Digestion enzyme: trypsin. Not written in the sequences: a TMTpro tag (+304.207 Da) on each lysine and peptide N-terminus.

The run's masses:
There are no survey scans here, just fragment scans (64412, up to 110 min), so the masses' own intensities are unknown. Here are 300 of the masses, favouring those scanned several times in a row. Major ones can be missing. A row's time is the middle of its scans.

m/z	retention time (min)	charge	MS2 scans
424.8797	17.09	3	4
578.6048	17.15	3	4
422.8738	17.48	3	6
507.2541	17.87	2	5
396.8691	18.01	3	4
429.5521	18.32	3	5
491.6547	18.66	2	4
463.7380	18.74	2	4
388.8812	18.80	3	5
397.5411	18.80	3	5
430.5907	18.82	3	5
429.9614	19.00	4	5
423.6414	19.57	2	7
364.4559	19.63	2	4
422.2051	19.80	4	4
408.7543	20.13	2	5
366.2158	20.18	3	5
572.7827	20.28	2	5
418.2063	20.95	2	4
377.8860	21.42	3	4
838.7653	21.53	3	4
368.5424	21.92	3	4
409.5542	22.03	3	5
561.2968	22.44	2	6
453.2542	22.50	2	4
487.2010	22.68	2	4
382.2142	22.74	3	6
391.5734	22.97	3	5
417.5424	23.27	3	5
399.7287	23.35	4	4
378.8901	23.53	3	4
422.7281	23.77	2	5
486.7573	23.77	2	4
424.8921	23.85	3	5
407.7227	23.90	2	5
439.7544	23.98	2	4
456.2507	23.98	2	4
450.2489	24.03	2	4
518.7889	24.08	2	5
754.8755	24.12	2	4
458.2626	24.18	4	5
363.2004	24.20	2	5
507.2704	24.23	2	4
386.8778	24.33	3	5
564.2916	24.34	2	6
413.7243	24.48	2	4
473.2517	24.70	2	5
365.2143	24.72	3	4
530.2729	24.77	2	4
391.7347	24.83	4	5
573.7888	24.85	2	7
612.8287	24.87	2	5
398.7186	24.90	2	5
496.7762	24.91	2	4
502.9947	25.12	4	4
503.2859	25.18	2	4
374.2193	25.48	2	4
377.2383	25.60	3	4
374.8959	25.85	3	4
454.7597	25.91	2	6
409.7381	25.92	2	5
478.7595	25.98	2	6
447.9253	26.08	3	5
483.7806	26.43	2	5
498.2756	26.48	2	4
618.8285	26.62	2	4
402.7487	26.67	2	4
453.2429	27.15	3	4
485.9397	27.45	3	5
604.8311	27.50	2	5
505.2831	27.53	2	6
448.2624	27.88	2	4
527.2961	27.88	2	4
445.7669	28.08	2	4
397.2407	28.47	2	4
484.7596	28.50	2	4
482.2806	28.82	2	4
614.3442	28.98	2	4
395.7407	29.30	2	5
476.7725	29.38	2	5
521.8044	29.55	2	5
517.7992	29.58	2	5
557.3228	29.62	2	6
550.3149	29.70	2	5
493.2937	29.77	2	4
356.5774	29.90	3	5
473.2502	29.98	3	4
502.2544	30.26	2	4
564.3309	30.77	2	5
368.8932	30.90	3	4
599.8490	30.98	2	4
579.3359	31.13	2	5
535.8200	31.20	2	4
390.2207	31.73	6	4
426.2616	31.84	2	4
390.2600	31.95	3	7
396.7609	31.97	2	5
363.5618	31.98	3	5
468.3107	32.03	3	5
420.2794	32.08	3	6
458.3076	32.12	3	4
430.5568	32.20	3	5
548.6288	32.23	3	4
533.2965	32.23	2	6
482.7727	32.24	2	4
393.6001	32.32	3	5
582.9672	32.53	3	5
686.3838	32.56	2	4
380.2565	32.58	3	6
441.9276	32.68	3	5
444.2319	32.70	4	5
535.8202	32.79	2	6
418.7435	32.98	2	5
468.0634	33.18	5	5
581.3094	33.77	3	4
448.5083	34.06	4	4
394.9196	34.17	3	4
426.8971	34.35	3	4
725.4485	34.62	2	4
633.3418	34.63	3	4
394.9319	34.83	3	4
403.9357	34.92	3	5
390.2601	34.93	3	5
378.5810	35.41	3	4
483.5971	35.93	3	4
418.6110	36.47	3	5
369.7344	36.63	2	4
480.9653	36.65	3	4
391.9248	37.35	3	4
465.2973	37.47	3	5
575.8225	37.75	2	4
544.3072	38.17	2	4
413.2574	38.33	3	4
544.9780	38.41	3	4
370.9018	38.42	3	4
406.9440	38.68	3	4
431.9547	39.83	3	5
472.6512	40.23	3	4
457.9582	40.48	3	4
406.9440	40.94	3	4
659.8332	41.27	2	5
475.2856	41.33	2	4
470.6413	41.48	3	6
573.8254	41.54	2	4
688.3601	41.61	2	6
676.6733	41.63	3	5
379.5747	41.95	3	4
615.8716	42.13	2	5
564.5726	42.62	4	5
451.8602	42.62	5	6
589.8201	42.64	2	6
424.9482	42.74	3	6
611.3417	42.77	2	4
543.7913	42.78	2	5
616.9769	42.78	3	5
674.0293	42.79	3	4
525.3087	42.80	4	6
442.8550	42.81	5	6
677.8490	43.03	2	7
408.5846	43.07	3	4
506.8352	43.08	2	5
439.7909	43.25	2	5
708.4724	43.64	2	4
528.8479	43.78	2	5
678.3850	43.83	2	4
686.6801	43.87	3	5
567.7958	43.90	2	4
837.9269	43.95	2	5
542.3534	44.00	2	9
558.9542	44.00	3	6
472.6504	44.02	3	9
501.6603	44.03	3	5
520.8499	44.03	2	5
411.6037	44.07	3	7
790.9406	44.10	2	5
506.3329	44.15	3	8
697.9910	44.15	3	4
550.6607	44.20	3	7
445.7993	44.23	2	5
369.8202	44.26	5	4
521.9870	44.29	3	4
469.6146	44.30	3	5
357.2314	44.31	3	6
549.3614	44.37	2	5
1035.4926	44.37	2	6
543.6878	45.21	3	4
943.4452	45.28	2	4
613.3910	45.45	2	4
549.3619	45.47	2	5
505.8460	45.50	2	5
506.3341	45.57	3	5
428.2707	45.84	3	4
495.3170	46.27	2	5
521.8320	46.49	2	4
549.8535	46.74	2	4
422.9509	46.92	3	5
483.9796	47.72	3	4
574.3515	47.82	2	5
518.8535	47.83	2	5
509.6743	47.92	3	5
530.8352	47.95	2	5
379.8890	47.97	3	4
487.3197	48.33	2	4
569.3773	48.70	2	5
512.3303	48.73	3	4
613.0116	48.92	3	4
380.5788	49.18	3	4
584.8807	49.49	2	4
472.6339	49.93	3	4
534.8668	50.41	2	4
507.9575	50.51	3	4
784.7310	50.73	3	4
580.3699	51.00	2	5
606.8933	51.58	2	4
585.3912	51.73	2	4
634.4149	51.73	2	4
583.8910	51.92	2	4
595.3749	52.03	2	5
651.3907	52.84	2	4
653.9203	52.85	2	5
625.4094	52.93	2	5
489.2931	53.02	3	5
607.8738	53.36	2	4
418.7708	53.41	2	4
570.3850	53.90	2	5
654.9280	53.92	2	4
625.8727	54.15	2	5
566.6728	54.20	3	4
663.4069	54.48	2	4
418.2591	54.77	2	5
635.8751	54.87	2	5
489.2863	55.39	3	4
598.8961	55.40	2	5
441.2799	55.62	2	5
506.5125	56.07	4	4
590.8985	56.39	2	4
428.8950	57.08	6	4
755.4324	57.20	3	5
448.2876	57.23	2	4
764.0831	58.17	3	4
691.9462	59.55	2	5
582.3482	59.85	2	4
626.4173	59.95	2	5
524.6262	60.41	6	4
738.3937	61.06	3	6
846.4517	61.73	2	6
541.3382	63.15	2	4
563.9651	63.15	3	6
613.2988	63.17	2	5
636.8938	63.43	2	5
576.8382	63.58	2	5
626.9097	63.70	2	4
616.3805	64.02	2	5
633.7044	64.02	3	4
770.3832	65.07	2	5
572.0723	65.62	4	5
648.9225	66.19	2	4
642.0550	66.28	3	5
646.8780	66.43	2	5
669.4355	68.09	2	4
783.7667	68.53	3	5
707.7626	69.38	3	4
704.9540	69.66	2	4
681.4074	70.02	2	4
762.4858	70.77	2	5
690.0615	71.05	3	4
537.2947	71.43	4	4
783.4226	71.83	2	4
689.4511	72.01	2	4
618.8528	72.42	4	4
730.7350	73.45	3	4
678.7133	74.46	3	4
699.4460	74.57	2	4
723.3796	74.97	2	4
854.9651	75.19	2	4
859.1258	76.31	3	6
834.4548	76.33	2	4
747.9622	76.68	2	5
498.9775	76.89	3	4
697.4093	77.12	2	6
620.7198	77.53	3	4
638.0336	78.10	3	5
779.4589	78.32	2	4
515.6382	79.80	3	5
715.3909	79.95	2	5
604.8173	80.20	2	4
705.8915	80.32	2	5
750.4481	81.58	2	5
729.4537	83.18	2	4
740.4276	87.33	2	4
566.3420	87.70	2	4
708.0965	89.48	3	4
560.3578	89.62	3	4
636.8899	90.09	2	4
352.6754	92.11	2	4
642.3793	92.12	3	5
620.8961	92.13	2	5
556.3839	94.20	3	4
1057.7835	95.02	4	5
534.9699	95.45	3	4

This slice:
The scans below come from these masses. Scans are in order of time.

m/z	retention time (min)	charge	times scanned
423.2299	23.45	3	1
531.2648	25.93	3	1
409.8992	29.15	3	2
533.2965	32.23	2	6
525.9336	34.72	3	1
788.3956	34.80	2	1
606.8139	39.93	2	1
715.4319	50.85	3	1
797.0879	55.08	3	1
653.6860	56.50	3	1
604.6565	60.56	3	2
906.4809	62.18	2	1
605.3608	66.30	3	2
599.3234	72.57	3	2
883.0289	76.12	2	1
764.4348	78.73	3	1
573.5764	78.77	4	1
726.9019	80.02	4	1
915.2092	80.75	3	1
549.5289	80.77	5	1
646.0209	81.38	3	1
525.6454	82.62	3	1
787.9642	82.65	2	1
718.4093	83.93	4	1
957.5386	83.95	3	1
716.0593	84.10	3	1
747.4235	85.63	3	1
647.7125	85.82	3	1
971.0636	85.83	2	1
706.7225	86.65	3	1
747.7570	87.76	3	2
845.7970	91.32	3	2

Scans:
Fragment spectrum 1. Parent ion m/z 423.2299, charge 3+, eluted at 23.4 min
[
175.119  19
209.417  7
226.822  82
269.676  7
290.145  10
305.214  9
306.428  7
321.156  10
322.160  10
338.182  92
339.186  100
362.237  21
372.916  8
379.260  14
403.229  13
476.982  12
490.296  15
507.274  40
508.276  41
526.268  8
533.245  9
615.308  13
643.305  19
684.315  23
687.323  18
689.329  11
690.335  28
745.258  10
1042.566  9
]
What each peak is: no assignments
Call: unidentified

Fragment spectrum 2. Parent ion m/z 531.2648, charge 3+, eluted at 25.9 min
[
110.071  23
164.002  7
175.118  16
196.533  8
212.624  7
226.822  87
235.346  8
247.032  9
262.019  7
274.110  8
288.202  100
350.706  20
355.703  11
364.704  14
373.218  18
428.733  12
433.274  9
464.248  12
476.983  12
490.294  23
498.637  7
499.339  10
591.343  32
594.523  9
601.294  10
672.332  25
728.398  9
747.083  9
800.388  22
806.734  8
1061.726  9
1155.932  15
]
What each peak is: 175.12 is y1, 288.20 is y2, 433.27 is b1, 490.29 is b2, 591.34 is b3, 728.40 is b4, 364.70 is b4(2+), 428.73 is b5(2+), 464.25 is b6(2+), 601.29 is y5-CH4SO, 672.33 is y6-CH4SO, 800.39 is y7-CH4SO, 355.70 is b4-H2O(2+), 110.07 is imm H
Call: QGTHQAM[Oxidation]DDIR
Confidence: near certain, 99%
Other candidates: none

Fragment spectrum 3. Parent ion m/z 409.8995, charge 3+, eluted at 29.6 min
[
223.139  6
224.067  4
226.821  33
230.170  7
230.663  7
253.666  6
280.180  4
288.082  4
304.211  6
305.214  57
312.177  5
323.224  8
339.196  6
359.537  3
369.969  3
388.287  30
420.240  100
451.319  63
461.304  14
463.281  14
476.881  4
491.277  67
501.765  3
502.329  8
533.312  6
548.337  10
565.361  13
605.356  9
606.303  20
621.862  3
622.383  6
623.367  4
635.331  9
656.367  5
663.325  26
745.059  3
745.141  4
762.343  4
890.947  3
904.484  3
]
What each peak is: 451.32 is y1, 565.36 is y3, 622.38 is y4, 420.24 is b1, 606.30 is b3, 663.33 is b4, 548.34 is y3-NH3, 605.36 is y4-NH3, 635.33 is a4, 305.21 is cleaved tag
Call: DEGGGGK
Confidence: very likely, 90%
Other candidates: none

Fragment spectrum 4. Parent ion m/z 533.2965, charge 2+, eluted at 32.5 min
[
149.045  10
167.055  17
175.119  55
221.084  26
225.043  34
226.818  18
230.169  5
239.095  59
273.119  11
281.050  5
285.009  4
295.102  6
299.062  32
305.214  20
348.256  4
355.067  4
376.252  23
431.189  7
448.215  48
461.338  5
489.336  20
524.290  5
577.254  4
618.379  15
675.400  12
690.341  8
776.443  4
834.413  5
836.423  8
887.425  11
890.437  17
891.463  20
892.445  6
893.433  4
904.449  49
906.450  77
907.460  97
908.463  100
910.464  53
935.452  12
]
What each peak is: 175.12 is y1, 448.22 is y4, 577.25 is y5, 690.34 is y6, 376.25 is b1, 489.34 is b2, 618.38 is b3, 675.40 is b4, 776.44 is b5, 273.12 is y2-NH3, 431.19 is y4-NH3, 348.26 is a1, 461.34 is a2, 524.29 is precursor-H2O(2+), 305.21 is cleaved tag
Call: AIEGTDR
Confidence: near certain, 99%
Other candidates: none

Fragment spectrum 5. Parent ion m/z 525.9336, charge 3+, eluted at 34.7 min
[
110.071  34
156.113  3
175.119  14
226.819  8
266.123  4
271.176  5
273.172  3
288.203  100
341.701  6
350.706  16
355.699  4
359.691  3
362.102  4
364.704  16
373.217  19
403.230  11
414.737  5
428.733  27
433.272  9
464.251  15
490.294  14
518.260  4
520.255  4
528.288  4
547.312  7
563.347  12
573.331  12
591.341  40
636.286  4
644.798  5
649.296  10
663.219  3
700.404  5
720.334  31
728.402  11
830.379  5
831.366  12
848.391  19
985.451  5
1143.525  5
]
Relative to scan 2, this peptide measures about 15.99 Da lighter. Recurring here: that scan's b2, b3, b4, b4(2+), b5(2+), b6(2+), y1 and y2.
What each peak is: 175.12 is y1, 288.20 is y2, 403.23 is y3, 518.26 is y4, 649.30 is y5, 720.33 is y6, 848.39 is y7, 985.45 is y8, 1143.53 is y10, 433.27 is b1, 490.29 is b2, 591.34 is b3, 728.40 is b4, 364.70 is b4(2+), 428.73 is b5(2+), 464.25 is b6(2+), 644.80 is b9(2+), 271.18 is y2-NH3, 830.38 is y7-H2O, 831.37 is y7-NH3, 573.33 is b3-H2O, 355.70 is b4-H2O(2+), 636.29 is b9-NH3(2+), 563.35 is a3, 700.40 is a4, 520.26 is precursor-NH3(3+), 266.12 is int(HQ), 362.10 is int(MDD), 110.07 is imm H
Call: QGTHQAMDDIR
Confidence: near certain, 99%
Other candidates: none

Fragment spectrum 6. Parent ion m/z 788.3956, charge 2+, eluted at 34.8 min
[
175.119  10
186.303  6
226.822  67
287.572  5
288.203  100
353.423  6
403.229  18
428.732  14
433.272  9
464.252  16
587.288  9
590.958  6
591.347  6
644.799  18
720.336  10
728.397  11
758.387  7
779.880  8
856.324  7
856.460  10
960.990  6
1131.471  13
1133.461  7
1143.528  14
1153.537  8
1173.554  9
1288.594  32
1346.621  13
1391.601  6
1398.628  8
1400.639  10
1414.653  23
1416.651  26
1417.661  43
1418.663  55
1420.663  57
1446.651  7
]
Same neutral mass as scan 5, in a different charge state and at about the same time. Shared peaks include scan 5's b5(2+), b6(2+), b9(2+), y1, y2, y3, y6 and y10.
What each peak is: 175.12 is y1, 288.20 is y2, 403.23 is y3, 720.34 is y6, 1143.53 is y10, 433.27 is b1, 591.35 is b3, 728.40 is b4, 856.46 is b5, 428.73 is b5(2+), 464.25 is b6(2+), 1173.55 is b8, 587.29 is b8(2+), 1288.59 is b9, 644.80 is b9(2+), 779.88 is precursor-NH3(2+)
Call: QGTHQAMDDIR
Confidence: near certain, 99%
Other candidates: none

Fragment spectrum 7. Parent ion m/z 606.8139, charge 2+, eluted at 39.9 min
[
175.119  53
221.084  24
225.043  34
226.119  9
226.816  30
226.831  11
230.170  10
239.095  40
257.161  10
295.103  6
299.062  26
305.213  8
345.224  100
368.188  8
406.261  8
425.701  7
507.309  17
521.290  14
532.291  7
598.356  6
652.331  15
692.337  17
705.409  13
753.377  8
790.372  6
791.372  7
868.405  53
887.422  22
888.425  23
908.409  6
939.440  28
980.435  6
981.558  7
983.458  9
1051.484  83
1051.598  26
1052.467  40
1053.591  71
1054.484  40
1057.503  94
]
What each peak is: 175.12 is y1, 345.22 is y3, 692.34 is y6, 521.29 is b2, 652.33 is b3, 753.38 is b4, 868.41 is b5, 939.44 is b6, 257.16 is y2-NH3, 305.21 is cleaved tag
Call: SEMTN[Deamidated]AVR
Confidence: near certain, 99%
Other candidates: none

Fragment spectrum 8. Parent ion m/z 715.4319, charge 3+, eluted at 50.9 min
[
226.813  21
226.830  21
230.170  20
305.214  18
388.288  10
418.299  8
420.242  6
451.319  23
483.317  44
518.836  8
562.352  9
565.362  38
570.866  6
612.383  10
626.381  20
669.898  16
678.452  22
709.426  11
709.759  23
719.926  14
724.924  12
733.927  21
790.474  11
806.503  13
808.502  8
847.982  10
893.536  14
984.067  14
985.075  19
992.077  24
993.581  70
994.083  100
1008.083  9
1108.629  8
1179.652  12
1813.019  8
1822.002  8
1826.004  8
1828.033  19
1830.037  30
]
What each peak is: 451.32 is y1, 565.36 is y2, 678.45 is y3, 806.50 is y4, 893.54 is y5, 1108.63 is y7, 418.30 is b1, 483.32 is b3(2+), 518.84 is b4(2+), 562.35 is b5(2+), 626.38 is b6(2+), 669.90 is b7(2+), 733.93 is b8(2+), 790.47 is b9(2+), 724.92 is b8-H2O(2+), 709.43 is precursor-H2O(3+), 709.76 is precursor-NH3(3+), 305.21 is cleaved tag
Call: LKDASQSQLNK
Confidence: near certain, 99%
Other candidates: none

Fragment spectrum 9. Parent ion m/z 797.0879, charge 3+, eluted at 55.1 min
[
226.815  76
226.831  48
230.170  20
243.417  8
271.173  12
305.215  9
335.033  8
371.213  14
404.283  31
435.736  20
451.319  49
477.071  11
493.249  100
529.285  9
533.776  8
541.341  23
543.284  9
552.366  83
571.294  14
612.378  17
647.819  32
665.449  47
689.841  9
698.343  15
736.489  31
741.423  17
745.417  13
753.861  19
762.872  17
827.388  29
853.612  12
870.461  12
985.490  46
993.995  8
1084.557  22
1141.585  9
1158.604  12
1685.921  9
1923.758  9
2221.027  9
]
What each peak is: 451.32 is y1, 552.37 is y2, 665.45 is y3, 736.49 is y4, 404.28 is b1, 541.34 is b2, 271.17 is b2(2+), 612.38 is b3, 741.42 is b4, 371.21 is b4(2+), 870.46 is b5, 435.74 is b5(2+), 985.49 is b6, 493.25 is b6(2+), 1084.56 is b7, 1141.59 is b8, 571.29 is b8(2+), 647.82 is b9(2+), 698.34 is b10(2+), 762.87 is b11(2+), 827.39 is b12(2+), 533.78 is b7-H2O(2+), 753.86 is b11-H2O(2+), 305.22 is cleaved tag
Call: VHAEEDVGH[Oxidation]TEEALTK
Confidence: very likely, 90%
Other candidates: none

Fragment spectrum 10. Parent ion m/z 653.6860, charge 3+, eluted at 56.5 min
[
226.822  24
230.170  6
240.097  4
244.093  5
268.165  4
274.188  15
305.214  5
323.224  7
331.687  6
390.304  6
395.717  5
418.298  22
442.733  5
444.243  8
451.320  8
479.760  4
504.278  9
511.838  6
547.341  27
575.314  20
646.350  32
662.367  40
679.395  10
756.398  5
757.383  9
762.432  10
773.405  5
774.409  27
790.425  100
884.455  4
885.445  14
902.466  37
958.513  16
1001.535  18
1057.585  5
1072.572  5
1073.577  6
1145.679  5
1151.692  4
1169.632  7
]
What each peak is: 274.19 is y2, 504.28 is y4, 575.31 is y5, 646.35 is y6, 774.41 is y7, 902.47 is y8, 1001.54 is y9, 1072.57 is y10, 1169.63 is y11, 418.30 is b1, 547.34 is b2, 662.37 is b3, 790.43 is b4, 958.51 is b6, 1057.59 is b7, 756.40 is y7-H2O, 757.38 is y7-NH3, 884.46 is y8-H2O, 885.45 is y8-NH3, 442.73 is y8-H2O(2+), 773.41 is b4-NH3, 390.30 is a1, 762.43 is a4, 244.09 is int(DQ), 268.17 is int(PAV), 305.21 is cleaved tag, 1073.58 is y10+i
Call: LEDQPAVQQAATEVR
Confidence: near certain, 99%
Other candidates: none

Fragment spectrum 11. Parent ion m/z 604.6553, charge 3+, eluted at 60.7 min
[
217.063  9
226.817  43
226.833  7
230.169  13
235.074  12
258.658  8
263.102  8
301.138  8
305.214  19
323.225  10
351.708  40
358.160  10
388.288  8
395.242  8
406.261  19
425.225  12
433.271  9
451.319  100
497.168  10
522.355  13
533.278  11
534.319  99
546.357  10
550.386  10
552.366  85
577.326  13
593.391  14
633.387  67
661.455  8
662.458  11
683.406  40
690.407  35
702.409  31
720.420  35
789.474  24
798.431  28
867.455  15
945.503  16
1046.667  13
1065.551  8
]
What each peak is: 451.32 is y1, 552.37 is y2, 683.41 is y3, 798.43 is y4, 945.50 is y5, 406.26 is b1, 534.32 is b2, 633.39 is b3, 720.42 is b4, 867.46 is b5, 702.41 is b4-H2O, 1065.55 is b7-CH4SO, 217.06 is int(SM[Oxidation]-H2O), 235.07 is int(SM[Oxidation]), 263.10 is int(FD), 497.17 is int(SM[Oxidation]FD), 305.21 is cleaved tag
Call: TQVSM[Oxidation]FDMTK
Confidence: near certain, 99%
Other candidates: none
Another precursor seems to contribute: SAGGIVLTGSAAAK, 3+, precursor 604.37. Ions: 522.36 is y2, 577.33 is b4, 593.39 is y3, 690.41 is b5, 789.47 is b6

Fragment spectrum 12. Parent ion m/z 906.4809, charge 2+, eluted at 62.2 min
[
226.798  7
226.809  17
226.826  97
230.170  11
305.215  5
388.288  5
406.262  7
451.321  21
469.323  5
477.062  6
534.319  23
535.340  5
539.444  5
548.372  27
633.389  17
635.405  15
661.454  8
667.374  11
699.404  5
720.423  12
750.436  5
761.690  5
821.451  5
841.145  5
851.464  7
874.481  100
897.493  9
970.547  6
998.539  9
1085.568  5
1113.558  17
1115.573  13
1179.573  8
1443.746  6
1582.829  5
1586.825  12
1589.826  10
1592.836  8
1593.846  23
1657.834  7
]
The same neutral mass as scan 11, at another charge. A modification may sit on another residue here, which would move the fragments between the two sites. Shared peaks include that scan's b1, b2, b3, b4 and y1.
What each peak is: 451.32 is y1, 699.40 is y3, 1179.57 is y7, 406.26 is b1, 534.32 is b2, 633.39 is b3, 720.42 is b4, 851.46 is b5, 998.54 is b6, 1113.56 is b7, 535.34 is y2-NH3, 635.41 is y3-CH4SO, 750.44 is y4-CH4SO, 1115.57 is y7-CH4SO, 1085.57 is a7, 874.48 is precursor-CH4SO(2+), 305.22 is cleaved tag
Call: TQVSMFDM[Oxidation]TK
Confidence: near certain, 99%
Other candidates: none

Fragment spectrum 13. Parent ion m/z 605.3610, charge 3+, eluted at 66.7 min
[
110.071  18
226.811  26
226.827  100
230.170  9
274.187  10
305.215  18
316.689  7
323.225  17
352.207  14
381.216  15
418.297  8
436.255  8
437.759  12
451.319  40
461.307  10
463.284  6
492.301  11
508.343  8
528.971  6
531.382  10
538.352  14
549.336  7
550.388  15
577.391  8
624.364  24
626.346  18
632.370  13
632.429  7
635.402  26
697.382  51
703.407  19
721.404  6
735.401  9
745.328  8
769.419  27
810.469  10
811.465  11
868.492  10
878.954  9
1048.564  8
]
What each peak is: 451.32 is y1, 538.35 is y2, 635.40 is y3, 632.37 is b3, 703.41 is b4, 697.38 is y10-NH3(2+), 1048.56 is b7-H2O, 305.22 is cleaved tag
Call: VNNAIYSIPSK
Confidence: near certain, 99%
Other candidates: none

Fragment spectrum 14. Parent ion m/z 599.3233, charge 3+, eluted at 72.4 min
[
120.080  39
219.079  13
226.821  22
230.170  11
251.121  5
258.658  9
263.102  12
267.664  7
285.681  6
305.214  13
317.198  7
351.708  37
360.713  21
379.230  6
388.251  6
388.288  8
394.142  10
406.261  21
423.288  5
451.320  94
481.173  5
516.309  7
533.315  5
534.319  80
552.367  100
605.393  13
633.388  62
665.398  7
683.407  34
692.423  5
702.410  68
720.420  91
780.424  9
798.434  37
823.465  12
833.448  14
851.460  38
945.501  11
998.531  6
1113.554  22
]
Against scan 11, the neutral mass is about 16.00 Da lighter. The peaks in common include scan 11's b2, b3, b4, y1, y2, y3, y4 and y5. Shifted by that mass: that scan's b5 to 851.46.
What each peak is: 451.32 is y1, 552.37 is y2, 683.41 is y3, 798.43 is y4, 945.50 is y5, 406.26 is b1, 534.32 is b2, 633.39 is b3, 720.42 is b4, 851.46 is b5, 998.53 is b6, 1113.55 is b7, 665.40 is y3-H2O, 780.42 is y4-H2O, 516.31 is b2-H2O, 702.41 is b4-H2O, 833.45 is b5-H2O, 605.39 is a3, 692.42 is a4, 823.47 is a5, 219.08 is int(SM), 263.10 is int(FD), 394.14 is int(MFD), 481.17 is int(SMFD), 120.08 is imm F, 305.21 is cleaved tag
Call: TQVSMFDMTK
Confidence: near certain, 99%
Other candidates: none

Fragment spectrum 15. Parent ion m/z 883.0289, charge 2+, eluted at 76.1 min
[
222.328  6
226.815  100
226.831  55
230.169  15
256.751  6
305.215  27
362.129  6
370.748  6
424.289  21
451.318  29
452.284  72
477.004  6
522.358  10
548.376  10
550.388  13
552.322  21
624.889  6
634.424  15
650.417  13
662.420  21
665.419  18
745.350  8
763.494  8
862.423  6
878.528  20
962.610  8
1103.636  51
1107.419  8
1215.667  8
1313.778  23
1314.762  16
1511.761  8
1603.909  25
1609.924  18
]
What each peak is: 451.32 is y1, 550.39 is y2, 665.42 is y3, 878.53 is y6, 1103.64 is y8, 552.32 is y8(2+), 1313.78 is y10, 452.28 is b1, 662.42 is b3, 1215.67 is b9, 424.29 is a1, 634.42 is a3, 305.22 is cleaved tag
Call: FPLPQGGVDVK
Confidence: near certain, 99%
Other candidates: none

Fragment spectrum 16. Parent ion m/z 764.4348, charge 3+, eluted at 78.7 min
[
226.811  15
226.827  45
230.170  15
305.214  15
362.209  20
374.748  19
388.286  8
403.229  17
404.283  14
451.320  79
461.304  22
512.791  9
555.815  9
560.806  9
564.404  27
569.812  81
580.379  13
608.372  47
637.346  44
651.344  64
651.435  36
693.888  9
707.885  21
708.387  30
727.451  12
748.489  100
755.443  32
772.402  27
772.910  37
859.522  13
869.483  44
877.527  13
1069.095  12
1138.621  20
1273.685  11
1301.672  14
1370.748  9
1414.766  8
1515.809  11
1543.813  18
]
What each peak is: 451.32 is y1, 564.40 is y2, 651.44 is y3, 748.49 is y4, 374.75 is y4(2+), 877.53 is y5, 362.21 is b3(2+), 512.79 is b6(2+), 1138.62 is b7, 569.81 is b7(2+), 1301.67 is b8, 651.34 is b8(2+), 1414.77 is b9, 707.89 is b9(2+), 1543.81 is b10, 772.40 is b10(2+), 859.52 is y5-H2O, 560.81 is b7-H2O(2+), 1273.69 is a8, 1515.81 is a10, 305.21 is cleaved tag, 708.39 is b9(2+)+i, 772.91 is b10(2+)+i
Call: RFDSITNYLEPSIK
Confidence: near certain, 99%
Other candidates: none

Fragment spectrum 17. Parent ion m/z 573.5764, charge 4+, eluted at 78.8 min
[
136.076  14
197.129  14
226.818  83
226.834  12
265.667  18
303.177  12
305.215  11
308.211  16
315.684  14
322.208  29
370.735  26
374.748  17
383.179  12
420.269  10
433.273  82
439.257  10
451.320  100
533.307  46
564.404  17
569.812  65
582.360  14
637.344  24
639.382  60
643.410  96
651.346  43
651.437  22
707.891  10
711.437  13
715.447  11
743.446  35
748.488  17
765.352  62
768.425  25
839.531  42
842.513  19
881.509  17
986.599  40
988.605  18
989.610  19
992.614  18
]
Same neutral mass as scan 16, in a different charge state and at about the same time. The peaks in common include scan 16's b7(2+), b8(2+), b9(2+), y1, y2, y3, y4 and y4(2+).
What each peak is: 451.32 is y1, 564.40 is y2, 651.44 is y3, 748.49 is y4, 374.75 is y4(2+), 569.81 is b7(2+), 651.35 is b8(2+), 707.89 is b9(2+), 136.08 is imm Y, 305.22 is cleaved tag
Call: RFDSITNYLEPSIK
Confidence: near certain, 99%
Other candidates: none
Another precursor seems to contribute: QPLPVLEGMK, 3+, precursor 574.02. Ions: 582.36 is y2, 639.38 is y3, 643.41 is b3, 768.43 is y4, 839.53 is b5, 881.51 is y5

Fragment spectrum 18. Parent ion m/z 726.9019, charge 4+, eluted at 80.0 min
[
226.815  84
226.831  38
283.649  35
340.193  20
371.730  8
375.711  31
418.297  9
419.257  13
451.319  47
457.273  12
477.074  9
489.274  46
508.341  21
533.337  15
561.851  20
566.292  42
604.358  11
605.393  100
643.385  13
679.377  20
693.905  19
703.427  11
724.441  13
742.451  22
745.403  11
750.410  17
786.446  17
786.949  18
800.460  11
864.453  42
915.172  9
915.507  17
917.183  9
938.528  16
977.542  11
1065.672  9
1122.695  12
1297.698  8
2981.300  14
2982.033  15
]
What each peak is: 451.32 is y1, 508.34 is y2, 605.39 is y3, 742.45 is y4, 371.73 is y4(2+), 1065.67 is y7, 533.34 is y7(2+), 1122.70 is y8, 561.85 is y8(2+), 643.39 is y9(2+), 693.91 is y10(2+), 786.45 is y12(2+), 419.26 is b1, 566.29 is b2, 679.38 is b3, 750.41 is b4, 864.45 is b5, 977.54 is b6, 724.44 is y4-H2O, 800.46 is b5-CH4SO, 786.95 is y12(2+)+i
Call: NM[Oxidation]LANLEQVNATYGPLLHPGK
Confidence: near certain, 99%
Other candidates: none

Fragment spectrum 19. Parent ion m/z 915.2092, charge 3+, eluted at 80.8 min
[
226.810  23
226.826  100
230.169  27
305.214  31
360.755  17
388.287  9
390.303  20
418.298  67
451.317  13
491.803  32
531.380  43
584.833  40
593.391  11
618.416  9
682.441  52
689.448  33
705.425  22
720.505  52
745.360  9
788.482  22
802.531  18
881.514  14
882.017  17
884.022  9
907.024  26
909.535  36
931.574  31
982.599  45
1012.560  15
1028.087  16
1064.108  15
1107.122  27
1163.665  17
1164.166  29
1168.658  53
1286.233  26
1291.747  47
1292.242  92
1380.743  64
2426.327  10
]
What each peak is: 720.51 is y3, 360.76 is y3(2+), 982.60 is y5, 491.80 is y5(2+), 1168.66 is y7, 584.83 is y7(2+), 1380.74 is y9, 907.02 is y10(2+), 1028.09 is y12(2+), 1107.12 is y14(2+), 1163.67 is y15(2+), 418.30 is b1, 531.38 is b2, 618.42 is b3, 689.45 is b4, 802.53 is b5, 931.57 is b6, 682.44 is b7(2+), 788.48 is b9(2+), 881.51 is b11(2+), 1012.56 is b13(2+), 390.30 is a1, 909.54 is precursor-NH3(3+), 305.21 is cleaved tag, 882.02 is b11(2+)+i, 1164.17 is y15(2+)+i
Call: LISALEKPDADFDKLR
Confidence: near certain, 99%
Other candidates: none

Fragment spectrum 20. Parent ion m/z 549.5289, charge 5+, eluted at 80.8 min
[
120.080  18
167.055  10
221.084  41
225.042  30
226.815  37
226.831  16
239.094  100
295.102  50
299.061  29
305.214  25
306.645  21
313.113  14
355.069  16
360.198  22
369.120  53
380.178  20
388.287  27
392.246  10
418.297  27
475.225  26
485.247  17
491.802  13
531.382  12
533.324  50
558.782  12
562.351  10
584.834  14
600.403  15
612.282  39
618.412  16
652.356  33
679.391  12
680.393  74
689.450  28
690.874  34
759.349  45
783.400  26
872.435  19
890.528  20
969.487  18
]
The same neutral mass as scan 19, in a different charge state and at about the same time. Recurring here: scan 19's b1, b2, b3, b4, y5(2+) and y7(2+).
What each peak is: 491.80 is y5(2+), 584.83 is y7(2+), 690.87 is y9(2+), 418.30 is b1, 531.38 is b2, 618.41 is b3, 689.45 is b4, 600.40 is b3-H2O, 120.08 is imm F, 305.21 is cleaved tag
Call: LISALEKPDADFDKLR
Confidence: very likely, 90%
Other candidates: none
Another precursor seems to contribute: LDFPLFHDQGR, 3+, precursor 550.30. Ions: 360.20 is y3, 475.23 is y4, 533.32 is b2, 612.28 is y5, 680.39 is b3, 759.35 is y6, 872.44 is y7, 890.53 is b5, 969.49 is y8

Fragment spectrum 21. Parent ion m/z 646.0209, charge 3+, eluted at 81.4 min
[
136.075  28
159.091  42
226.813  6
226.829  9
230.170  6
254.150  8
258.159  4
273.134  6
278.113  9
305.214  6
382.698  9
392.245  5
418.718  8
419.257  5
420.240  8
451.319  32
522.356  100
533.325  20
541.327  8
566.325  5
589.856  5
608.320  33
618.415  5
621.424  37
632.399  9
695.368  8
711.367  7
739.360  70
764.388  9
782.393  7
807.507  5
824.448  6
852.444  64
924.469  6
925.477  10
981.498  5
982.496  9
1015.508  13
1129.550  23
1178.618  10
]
What each peak is: 451.32 is y1, 522.36 is y2, 621.42 is y3, 807.51 is y4, 392.25 is b1, 608.32 is b3, 739.36 is b4, 852.44 is b5, 1015.51 is b6, 1129.55 is b7, 764.39 is y10-NH3(2+), 711.37 is a4, 824.45 is a5, 278.11 is int(YN), 136.08 is imm Y, 159.09 is imm W, 305.21 is cleaved tag
Call: SSEMLYNWVAK
Confidence: near certain, 99%
Other candidates: none

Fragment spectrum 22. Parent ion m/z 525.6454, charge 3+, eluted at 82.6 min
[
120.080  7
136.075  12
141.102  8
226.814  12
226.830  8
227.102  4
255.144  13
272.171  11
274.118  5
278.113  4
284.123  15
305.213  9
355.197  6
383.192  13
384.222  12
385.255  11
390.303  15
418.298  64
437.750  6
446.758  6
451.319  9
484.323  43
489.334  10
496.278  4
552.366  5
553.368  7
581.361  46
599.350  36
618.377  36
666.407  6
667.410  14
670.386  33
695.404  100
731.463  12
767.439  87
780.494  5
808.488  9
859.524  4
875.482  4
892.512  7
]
What each peak is: 272.17 is y2, 385.26 is y3, 484.32 is y4, 599.35 is y5, 670.39 is y6, 767.44 is y7, 384.22 is y7(2+), 418.30 is b1, 581.36 is b2, 695.40 is b3, 808.49 is b4, 255.14 is y2-NH3, 390.30 is a1, 553.37 is a2, 667.41 is a3, 780.49 is a4, 278.11 is int(YN), 284.12 is int(PAD), 383.19 is int(PADV), 496.28 is int(PADVL), 136.08 is imm Y, 305.21 is cleaved tag
Call: LYNLPADVLPR
Confidence: near certain, 99%
Other candidates: none

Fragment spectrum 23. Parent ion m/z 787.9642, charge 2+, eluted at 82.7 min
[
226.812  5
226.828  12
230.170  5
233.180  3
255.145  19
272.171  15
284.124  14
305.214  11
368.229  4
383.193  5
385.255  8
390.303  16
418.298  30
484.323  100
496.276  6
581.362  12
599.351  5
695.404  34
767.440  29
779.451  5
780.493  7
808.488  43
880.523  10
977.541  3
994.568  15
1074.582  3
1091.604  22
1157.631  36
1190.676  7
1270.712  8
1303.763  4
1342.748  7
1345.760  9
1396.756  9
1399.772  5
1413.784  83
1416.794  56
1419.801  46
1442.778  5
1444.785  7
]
Same neutral mass as scan 22, at another charge and at about the same time. Shared peaks include that scan's b2, b3, b4, y2, y3, y4, y5 and y7.
What each peak is: 272.17 is y2, 385.26 is y3, 484.32 is y4, 599.35 is y5, 767.44 is y7, 880.52 is y8, 994.57 is y9, 1157.63 is y10, 418.30 is b1, 581.36 is b2, 695.40 is b3, 808.49 is b4, 1091.60 is b7, 1190.68 is b8, 1303.76 is b9, 255.15 is y2-NH3, 368.23 is y3-NH3, 977.54 is y9-NH3, 1074.58 is b7-NH3, 390.30 is a1, 780.49 is a4, 779.45 is precursor-NH3(2+), 284.12 is int(PAD), 383.19 is int(PADV), 496.28 is int(PADVL), 305.21 is cleaved tag
Call: LYNLPADVLPR
Confidence: near certain, 99%
Other candidates: none

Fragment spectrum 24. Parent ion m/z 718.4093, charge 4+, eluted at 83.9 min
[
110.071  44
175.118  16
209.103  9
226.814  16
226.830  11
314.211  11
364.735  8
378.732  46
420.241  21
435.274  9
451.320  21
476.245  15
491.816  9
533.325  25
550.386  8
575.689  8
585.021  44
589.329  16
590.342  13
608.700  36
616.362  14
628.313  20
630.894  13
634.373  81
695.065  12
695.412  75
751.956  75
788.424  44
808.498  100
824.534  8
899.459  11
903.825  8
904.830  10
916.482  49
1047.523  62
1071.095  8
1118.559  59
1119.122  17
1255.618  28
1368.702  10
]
What each peak is: 175.12 is y1, 476.25 is y4, 589.33 is y5, 788.42 is y7, 916.48 is y8, 1047.52 is y9, 1118.56 is y10, 1255.62 is y11, 628.31 is y11(2+), 1368.70 is y12, 1119.12 is y17(2+), 420.24 is b1, 533.33 is b2, 634.37 is b3, 630.89 is b6(2+), 695.41 is b7(2+), 751.96 is b8(2+), 808.50 is b9(2+), 585.02 is b10(3+), 608.70 is b11(3+), 695.07 is b13(3+), 899.46 is y8-NH3, 616.36 is b3-H2O, 209.10 is int(HA), 435.27 is int(ILHA), 110.07 is imm H
Call: DLTPPKEILHAMQAQITAER
Confidence: near certain, 99%
Other candidates: none

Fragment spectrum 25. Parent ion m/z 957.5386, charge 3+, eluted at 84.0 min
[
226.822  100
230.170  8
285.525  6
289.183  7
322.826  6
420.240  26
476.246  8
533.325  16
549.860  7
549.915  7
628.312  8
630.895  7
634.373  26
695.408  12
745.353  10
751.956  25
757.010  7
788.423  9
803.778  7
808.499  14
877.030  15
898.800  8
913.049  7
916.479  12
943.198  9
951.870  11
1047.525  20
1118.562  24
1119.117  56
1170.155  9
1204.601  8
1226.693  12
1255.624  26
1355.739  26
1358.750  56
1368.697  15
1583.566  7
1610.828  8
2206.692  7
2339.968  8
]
Same neutral mass as scan 24, in a different charge state and at about the same time. The peaks in common include scan 24's y7, y8, y9, y10, y11, y11(2+), y12 and y17(2+).
What each peak is: 476.25 is y4, 788.42 is y7, 916.48 is y8, 1047.53 is y9, 1118.56 is y10, 1255.62 is y11, 628.31 is y11(2+), 1368.70 is y12, 1610.83 is y14, 1119.12 is y17(2+), 420.24 is b1, 533.33 is b2, 634.37 is b3, 630.90 is b6(2+), 695.41 is b7(2+), 751.96 is b8(2+), 808.50 is b9(2+), 877.03 is b10(2+), 951.87 is precursor-NH3(3+)
Call: DLTPPKEILHAMQAQITAER
Confidence: near certain, 99%
Other candidates: none

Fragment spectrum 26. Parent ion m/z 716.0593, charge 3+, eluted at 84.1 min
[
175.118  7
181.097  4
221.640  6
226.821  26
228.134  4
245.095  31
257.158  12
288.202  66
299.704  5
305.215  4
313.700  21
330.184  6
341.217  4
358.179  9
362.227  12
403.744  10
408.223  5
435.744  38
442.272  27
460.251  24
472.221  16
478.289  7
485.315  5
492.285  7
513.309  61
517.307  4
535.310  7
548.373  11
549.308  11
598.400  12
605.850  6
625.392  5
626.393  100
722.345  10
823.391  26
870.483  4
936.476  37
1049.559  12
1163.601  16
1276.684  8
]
What each peak is: 175.12 is y1, 288.20 is y2, 460.25 is y4, 722.35 is y6, 823.39 is y7, 936.48 is y8, 1049.56 is y9, 1163.60 is y10, 1276.68 is y11, 442.27 is b1, 221.64 is b1(2+), 513.31 is b2, 257.16 is b2(2+), 626.39 is b3, 313.70 is b3(2+), 362.23 is b4(2+), 870.48 is b5, 435.74 is b5(2+), 492.29 is b6(2+), 549.31 is b7(2+), 605.85 is b8(2+), 485.32 is a2, 598.40 is a3, 228.13 is int(IN), 245.10 is int(PM[Oxidation]), 341.22 is int(INI), 358.18 is int(LPM[Oxidation]), 472.22 is int(PM[Oxidation]IN), 305.22 is cleaved tag
Call: HALPM[Oxidation]INILTFDGDIR
Confidence: near certain, 99%
Other candidates: none

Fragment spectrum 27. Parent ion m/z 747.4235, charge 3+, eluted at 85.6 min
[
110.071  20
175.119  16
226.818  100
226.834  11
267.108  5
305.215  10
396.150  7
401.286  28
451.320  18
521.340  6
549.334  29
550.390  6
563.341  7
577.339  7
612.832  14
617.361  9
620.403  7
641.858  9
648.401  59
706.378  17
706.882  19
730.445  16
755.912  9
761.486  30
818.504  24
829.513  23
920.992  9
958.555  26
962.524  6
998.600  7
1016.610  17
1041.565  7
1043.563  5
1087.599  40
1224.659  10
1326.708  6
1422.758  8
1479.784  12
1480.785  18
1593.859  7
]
What each peak is: 175.12 is y1, 401.29 is y3, 617.36 is y5, 730.45 is y6, 829.51 is y7, 958.56 is y8, 1087.60 is y9, 1224.66 is y10, 612.83 is y10(2+), 1422.76 is y12, 1479.78 is y13, 549.33 is b2, 648.40 is b3, 761.49 is b4, 818.50 is b5, 1016.61 is b7, 577.34 is b8(2+), 641.86 is b9(2+), 706.38 is b10(2+), 755.91 is b11(2+), 998.60 is b7-H2O, 521.34 is a2, 620.40 is a3, 267.11 is int(HE), 396.15 is int(HEE), 110.07 is imm H, 305.22 is cleaved tag, 706.88 is b10(2+)+i, 1480.79 is y13+i
Call: PFVLGPTHEEVITDLIR
Confidence: near certain, 99%
Other candidates: none

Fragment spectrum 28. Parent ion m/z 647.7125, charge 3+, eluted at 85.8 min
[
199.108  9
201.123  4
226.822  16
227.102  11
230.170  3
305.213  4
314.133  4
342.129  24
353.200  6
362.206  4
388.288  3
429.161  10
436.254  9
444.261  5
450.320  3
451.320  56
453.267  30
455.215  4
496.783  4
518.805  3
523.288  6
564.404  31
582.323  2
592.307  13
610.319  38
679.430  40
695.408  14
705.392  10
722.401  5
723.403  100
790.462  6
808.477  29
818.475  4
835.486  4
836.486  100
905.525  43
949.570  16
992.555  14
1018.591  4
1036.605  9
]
What each peak is: 451.32 is y1, 564.40 is y2, 679.43 is y3, 808.48 is y4, 905.53 is y5, 453.27 is y5(2+), 992.56 is y6, 496.78 is y6(2+), 436.25 is b1, 523.29 is b2, 610.32 is b3, 723.40 is b4, 836.49 is b5, 949.57 is b6, 1036.61 is b7, 790.46 is y4-H2O, 444.26 is y5-H2O(2+), 592.31 is b3-H2O, 705.39 is b4-H2O, 818.48 is b5-H2O, 1018.59 is b7-H2O, 582.32 is a3, 695.41 is a4, 199.11 is int(PE-CO), 201.12 is int(SL), 227.10 is int(PE), 314.13 is int(SPE), 342.13 is int(PED), 429.16 is int(SPED), 455.22 is int(PEDL), 305.21 is cleaved tag
Call: MSSLLISPEDLK
Confidence: near certain, 99%
Other candidates: none

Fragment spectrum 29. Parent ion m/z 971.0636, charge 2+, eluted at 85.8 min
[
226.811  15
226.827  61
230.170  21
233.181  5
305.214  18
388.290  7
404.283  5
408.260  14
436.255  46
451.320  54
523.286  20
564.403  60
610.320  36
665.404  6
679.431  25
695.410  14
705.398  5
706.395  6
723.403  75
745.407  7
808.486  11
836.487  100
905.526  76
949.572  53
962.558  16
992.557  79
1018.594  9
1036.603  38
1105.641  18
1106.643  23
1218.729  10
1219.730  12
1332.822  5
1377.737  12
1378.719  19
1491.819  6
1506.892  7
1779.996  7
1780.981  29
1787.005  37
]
Same neutral mass as scan 28, in a different charge state and at about the same time. The peaks in common include scan 28's b5, b6, b7, y1, y2, y3, y5 and y6.
What each peak is: 451.32 is y1, 564.40 is y2, 679.43 is y3, 905.53 is y5, 992.56 is y6, 1105.64 is y7, 1218.73 is y8, 436.26 is b1, 523.29 is b2, 610.32 is b3, 723.40 is b4, 836.49 is b5, 949.57 is b6, 1036.60 is b7, 1377.74 is b10, 705.40 is b4-H2O, 1018.59 is b7-H2O, 408.26 is a1, 695.41 is a4, 962.56 is precursor-NH3(2+), 305.21 is cleaved tag, 1106.64 is y7+i, 1219.73 is y8+i
Call: MSSLLISPEDLK
Confidence: near certain, 99%
Other candidates: none

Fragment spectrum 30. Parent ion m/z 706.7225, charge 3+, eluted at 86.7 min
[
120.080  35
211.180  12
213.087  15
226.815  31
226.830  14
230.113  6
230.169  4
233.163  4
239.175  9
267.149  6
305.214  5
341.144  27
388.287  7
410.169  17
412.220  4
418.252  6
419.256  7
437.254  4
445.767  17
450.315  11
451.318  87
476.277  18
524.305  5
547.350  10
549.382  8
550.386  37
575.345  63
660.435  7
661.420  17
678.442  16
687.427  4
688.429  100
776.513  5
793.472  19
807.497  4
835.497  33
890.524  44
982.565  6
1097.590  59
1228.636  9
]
What each peak is: 451.32 is y1, 550.39 is y2, 678.44 is y3, 793.47 is y4, 890.52 is y5, 445.77 is y5(2+), 419.26 is b1, 476.28 is b2, 575.35 is b3, 688.43 is b4, 835.50 is b5, 982.57 is b6, 1097.59 is b7, 1228.64 is b8, 660.44 is y3-H2O, 661.42 is y3-NH3, 437.25 is y5-NH3(2+), 547.35 is a3, 807.50 is a5, 213.09 is int(PD), 341.14 is int(PDQ), 410.17 is int(FFD), 120.08 is imm F, 305.21 is cleaved tag
Call: NGVLFFDMPDQVK
Confidence: near certain, 99%
Other candidates: none

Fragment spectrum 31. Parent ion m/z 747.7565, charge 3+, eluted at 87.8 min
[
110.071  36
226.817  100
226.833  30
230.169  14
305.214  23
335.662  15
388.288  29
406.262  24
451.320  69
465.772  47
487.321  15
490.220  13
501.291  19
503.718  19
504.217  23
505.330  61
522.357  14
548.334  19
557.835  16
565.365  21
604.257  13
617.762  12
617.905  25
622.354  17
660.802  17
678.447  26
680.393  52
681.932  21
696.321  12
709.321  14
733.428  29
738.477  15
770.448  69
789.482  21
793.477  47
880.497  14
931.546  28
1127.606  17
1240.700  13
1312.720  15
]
What each peak is: 770.45 is y7, 1127.61 is y10, 1240.70 is y11, 565.37 is b2, 680.39 is b3, 793.48 is b4, 465.77 is b5(2+), 501.29 is b6(2+), 557.84 is b7(2+), 622.35 is b8(2+), 110.07 is imm H, 305.21 is cleaved tag
Call: LFDIHAIEIDPVLTANR
Confidence: near certain, 99%
Other candidates: none

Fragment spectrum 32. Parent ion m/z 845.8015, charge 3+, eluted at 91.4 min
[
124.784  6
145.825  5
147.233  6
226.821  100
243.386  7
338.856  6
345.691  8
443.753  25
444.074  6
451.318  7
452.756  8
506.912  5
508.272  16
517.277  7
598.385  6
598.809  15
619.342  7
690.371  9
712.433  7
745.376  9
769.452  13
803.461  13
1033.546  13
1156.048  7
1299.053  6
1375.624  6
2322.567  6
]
What each peak is: 451.32 is y1, 598.39 is y2, 712.43 is y3, 769.45 is y4, 619.34 is b3, 690.37 is b4, 803.46 is b5, 1033.55 is b7
Call: NEAALTEYLLSSGLGNFK
Confidence: very likely, 90%
Other candidates: none

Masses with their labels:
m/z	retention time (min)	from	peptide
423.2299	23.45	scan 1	not assigned
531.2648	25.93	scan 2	QGTHQAM[Oxidation]DDIR
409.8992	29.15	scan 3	DEGGGGK
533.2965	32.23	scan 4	AIEGTDR
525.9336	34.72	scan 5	QGTHQAMDDIR
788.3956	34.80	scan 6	QGTHQAMDDIR
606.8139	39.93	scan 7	SEMTN[Deamidated]AVR
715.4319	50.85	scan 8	LKDASQSQLNK
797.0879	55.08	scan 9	VHAEEDVGH[Oxidation]TEEALTK
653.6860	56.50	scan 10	LEDQPAVQQAATEVR
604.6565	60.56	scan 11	TQVSM[Oxidation]FDMTK
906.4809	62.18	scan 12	TQVSMFDM[Oxidation]TK
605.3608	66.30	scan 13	VNNAIYSIPSK
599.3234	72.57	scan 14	TQVSMFDMTK
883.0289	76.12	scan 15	FPLPQGGVDVK
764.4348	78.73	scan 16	RFDSITNYLEPSIK
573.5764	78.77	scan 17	RFDSITNYLEPSIK
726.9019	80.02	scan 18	NM[Oxidation]LANLEQVNATYGPLLHPGK
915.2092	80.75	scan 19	LISALEKPDADFDKLR
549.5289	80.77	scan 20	LISALEKPDADFDKLR
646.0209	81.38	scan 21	SSEMLYNWVAK
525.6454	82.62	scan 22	LYNLPADVLPR
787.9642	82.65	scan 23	LYNLPADVLPR
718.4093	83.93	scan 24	DLTPPKEILHAMQAQITAER
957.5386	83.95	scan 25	DLTPPKEILHAMQAQITAER
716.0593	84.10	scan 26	HALPM[Oxidation]INILTFDGDIR
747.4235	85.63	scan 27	PFVLGPTHEEVITDLIR
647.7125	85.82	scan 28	MSSLLISPEDLK
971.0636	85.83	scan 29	MSSLLISPEDLK
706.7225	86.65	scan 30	NGVLFFDMPDQVK
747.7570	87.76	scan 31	LFDIHAIEIDPVLTANR
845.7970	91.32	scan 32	NEAALTEYLLSSGLGNFK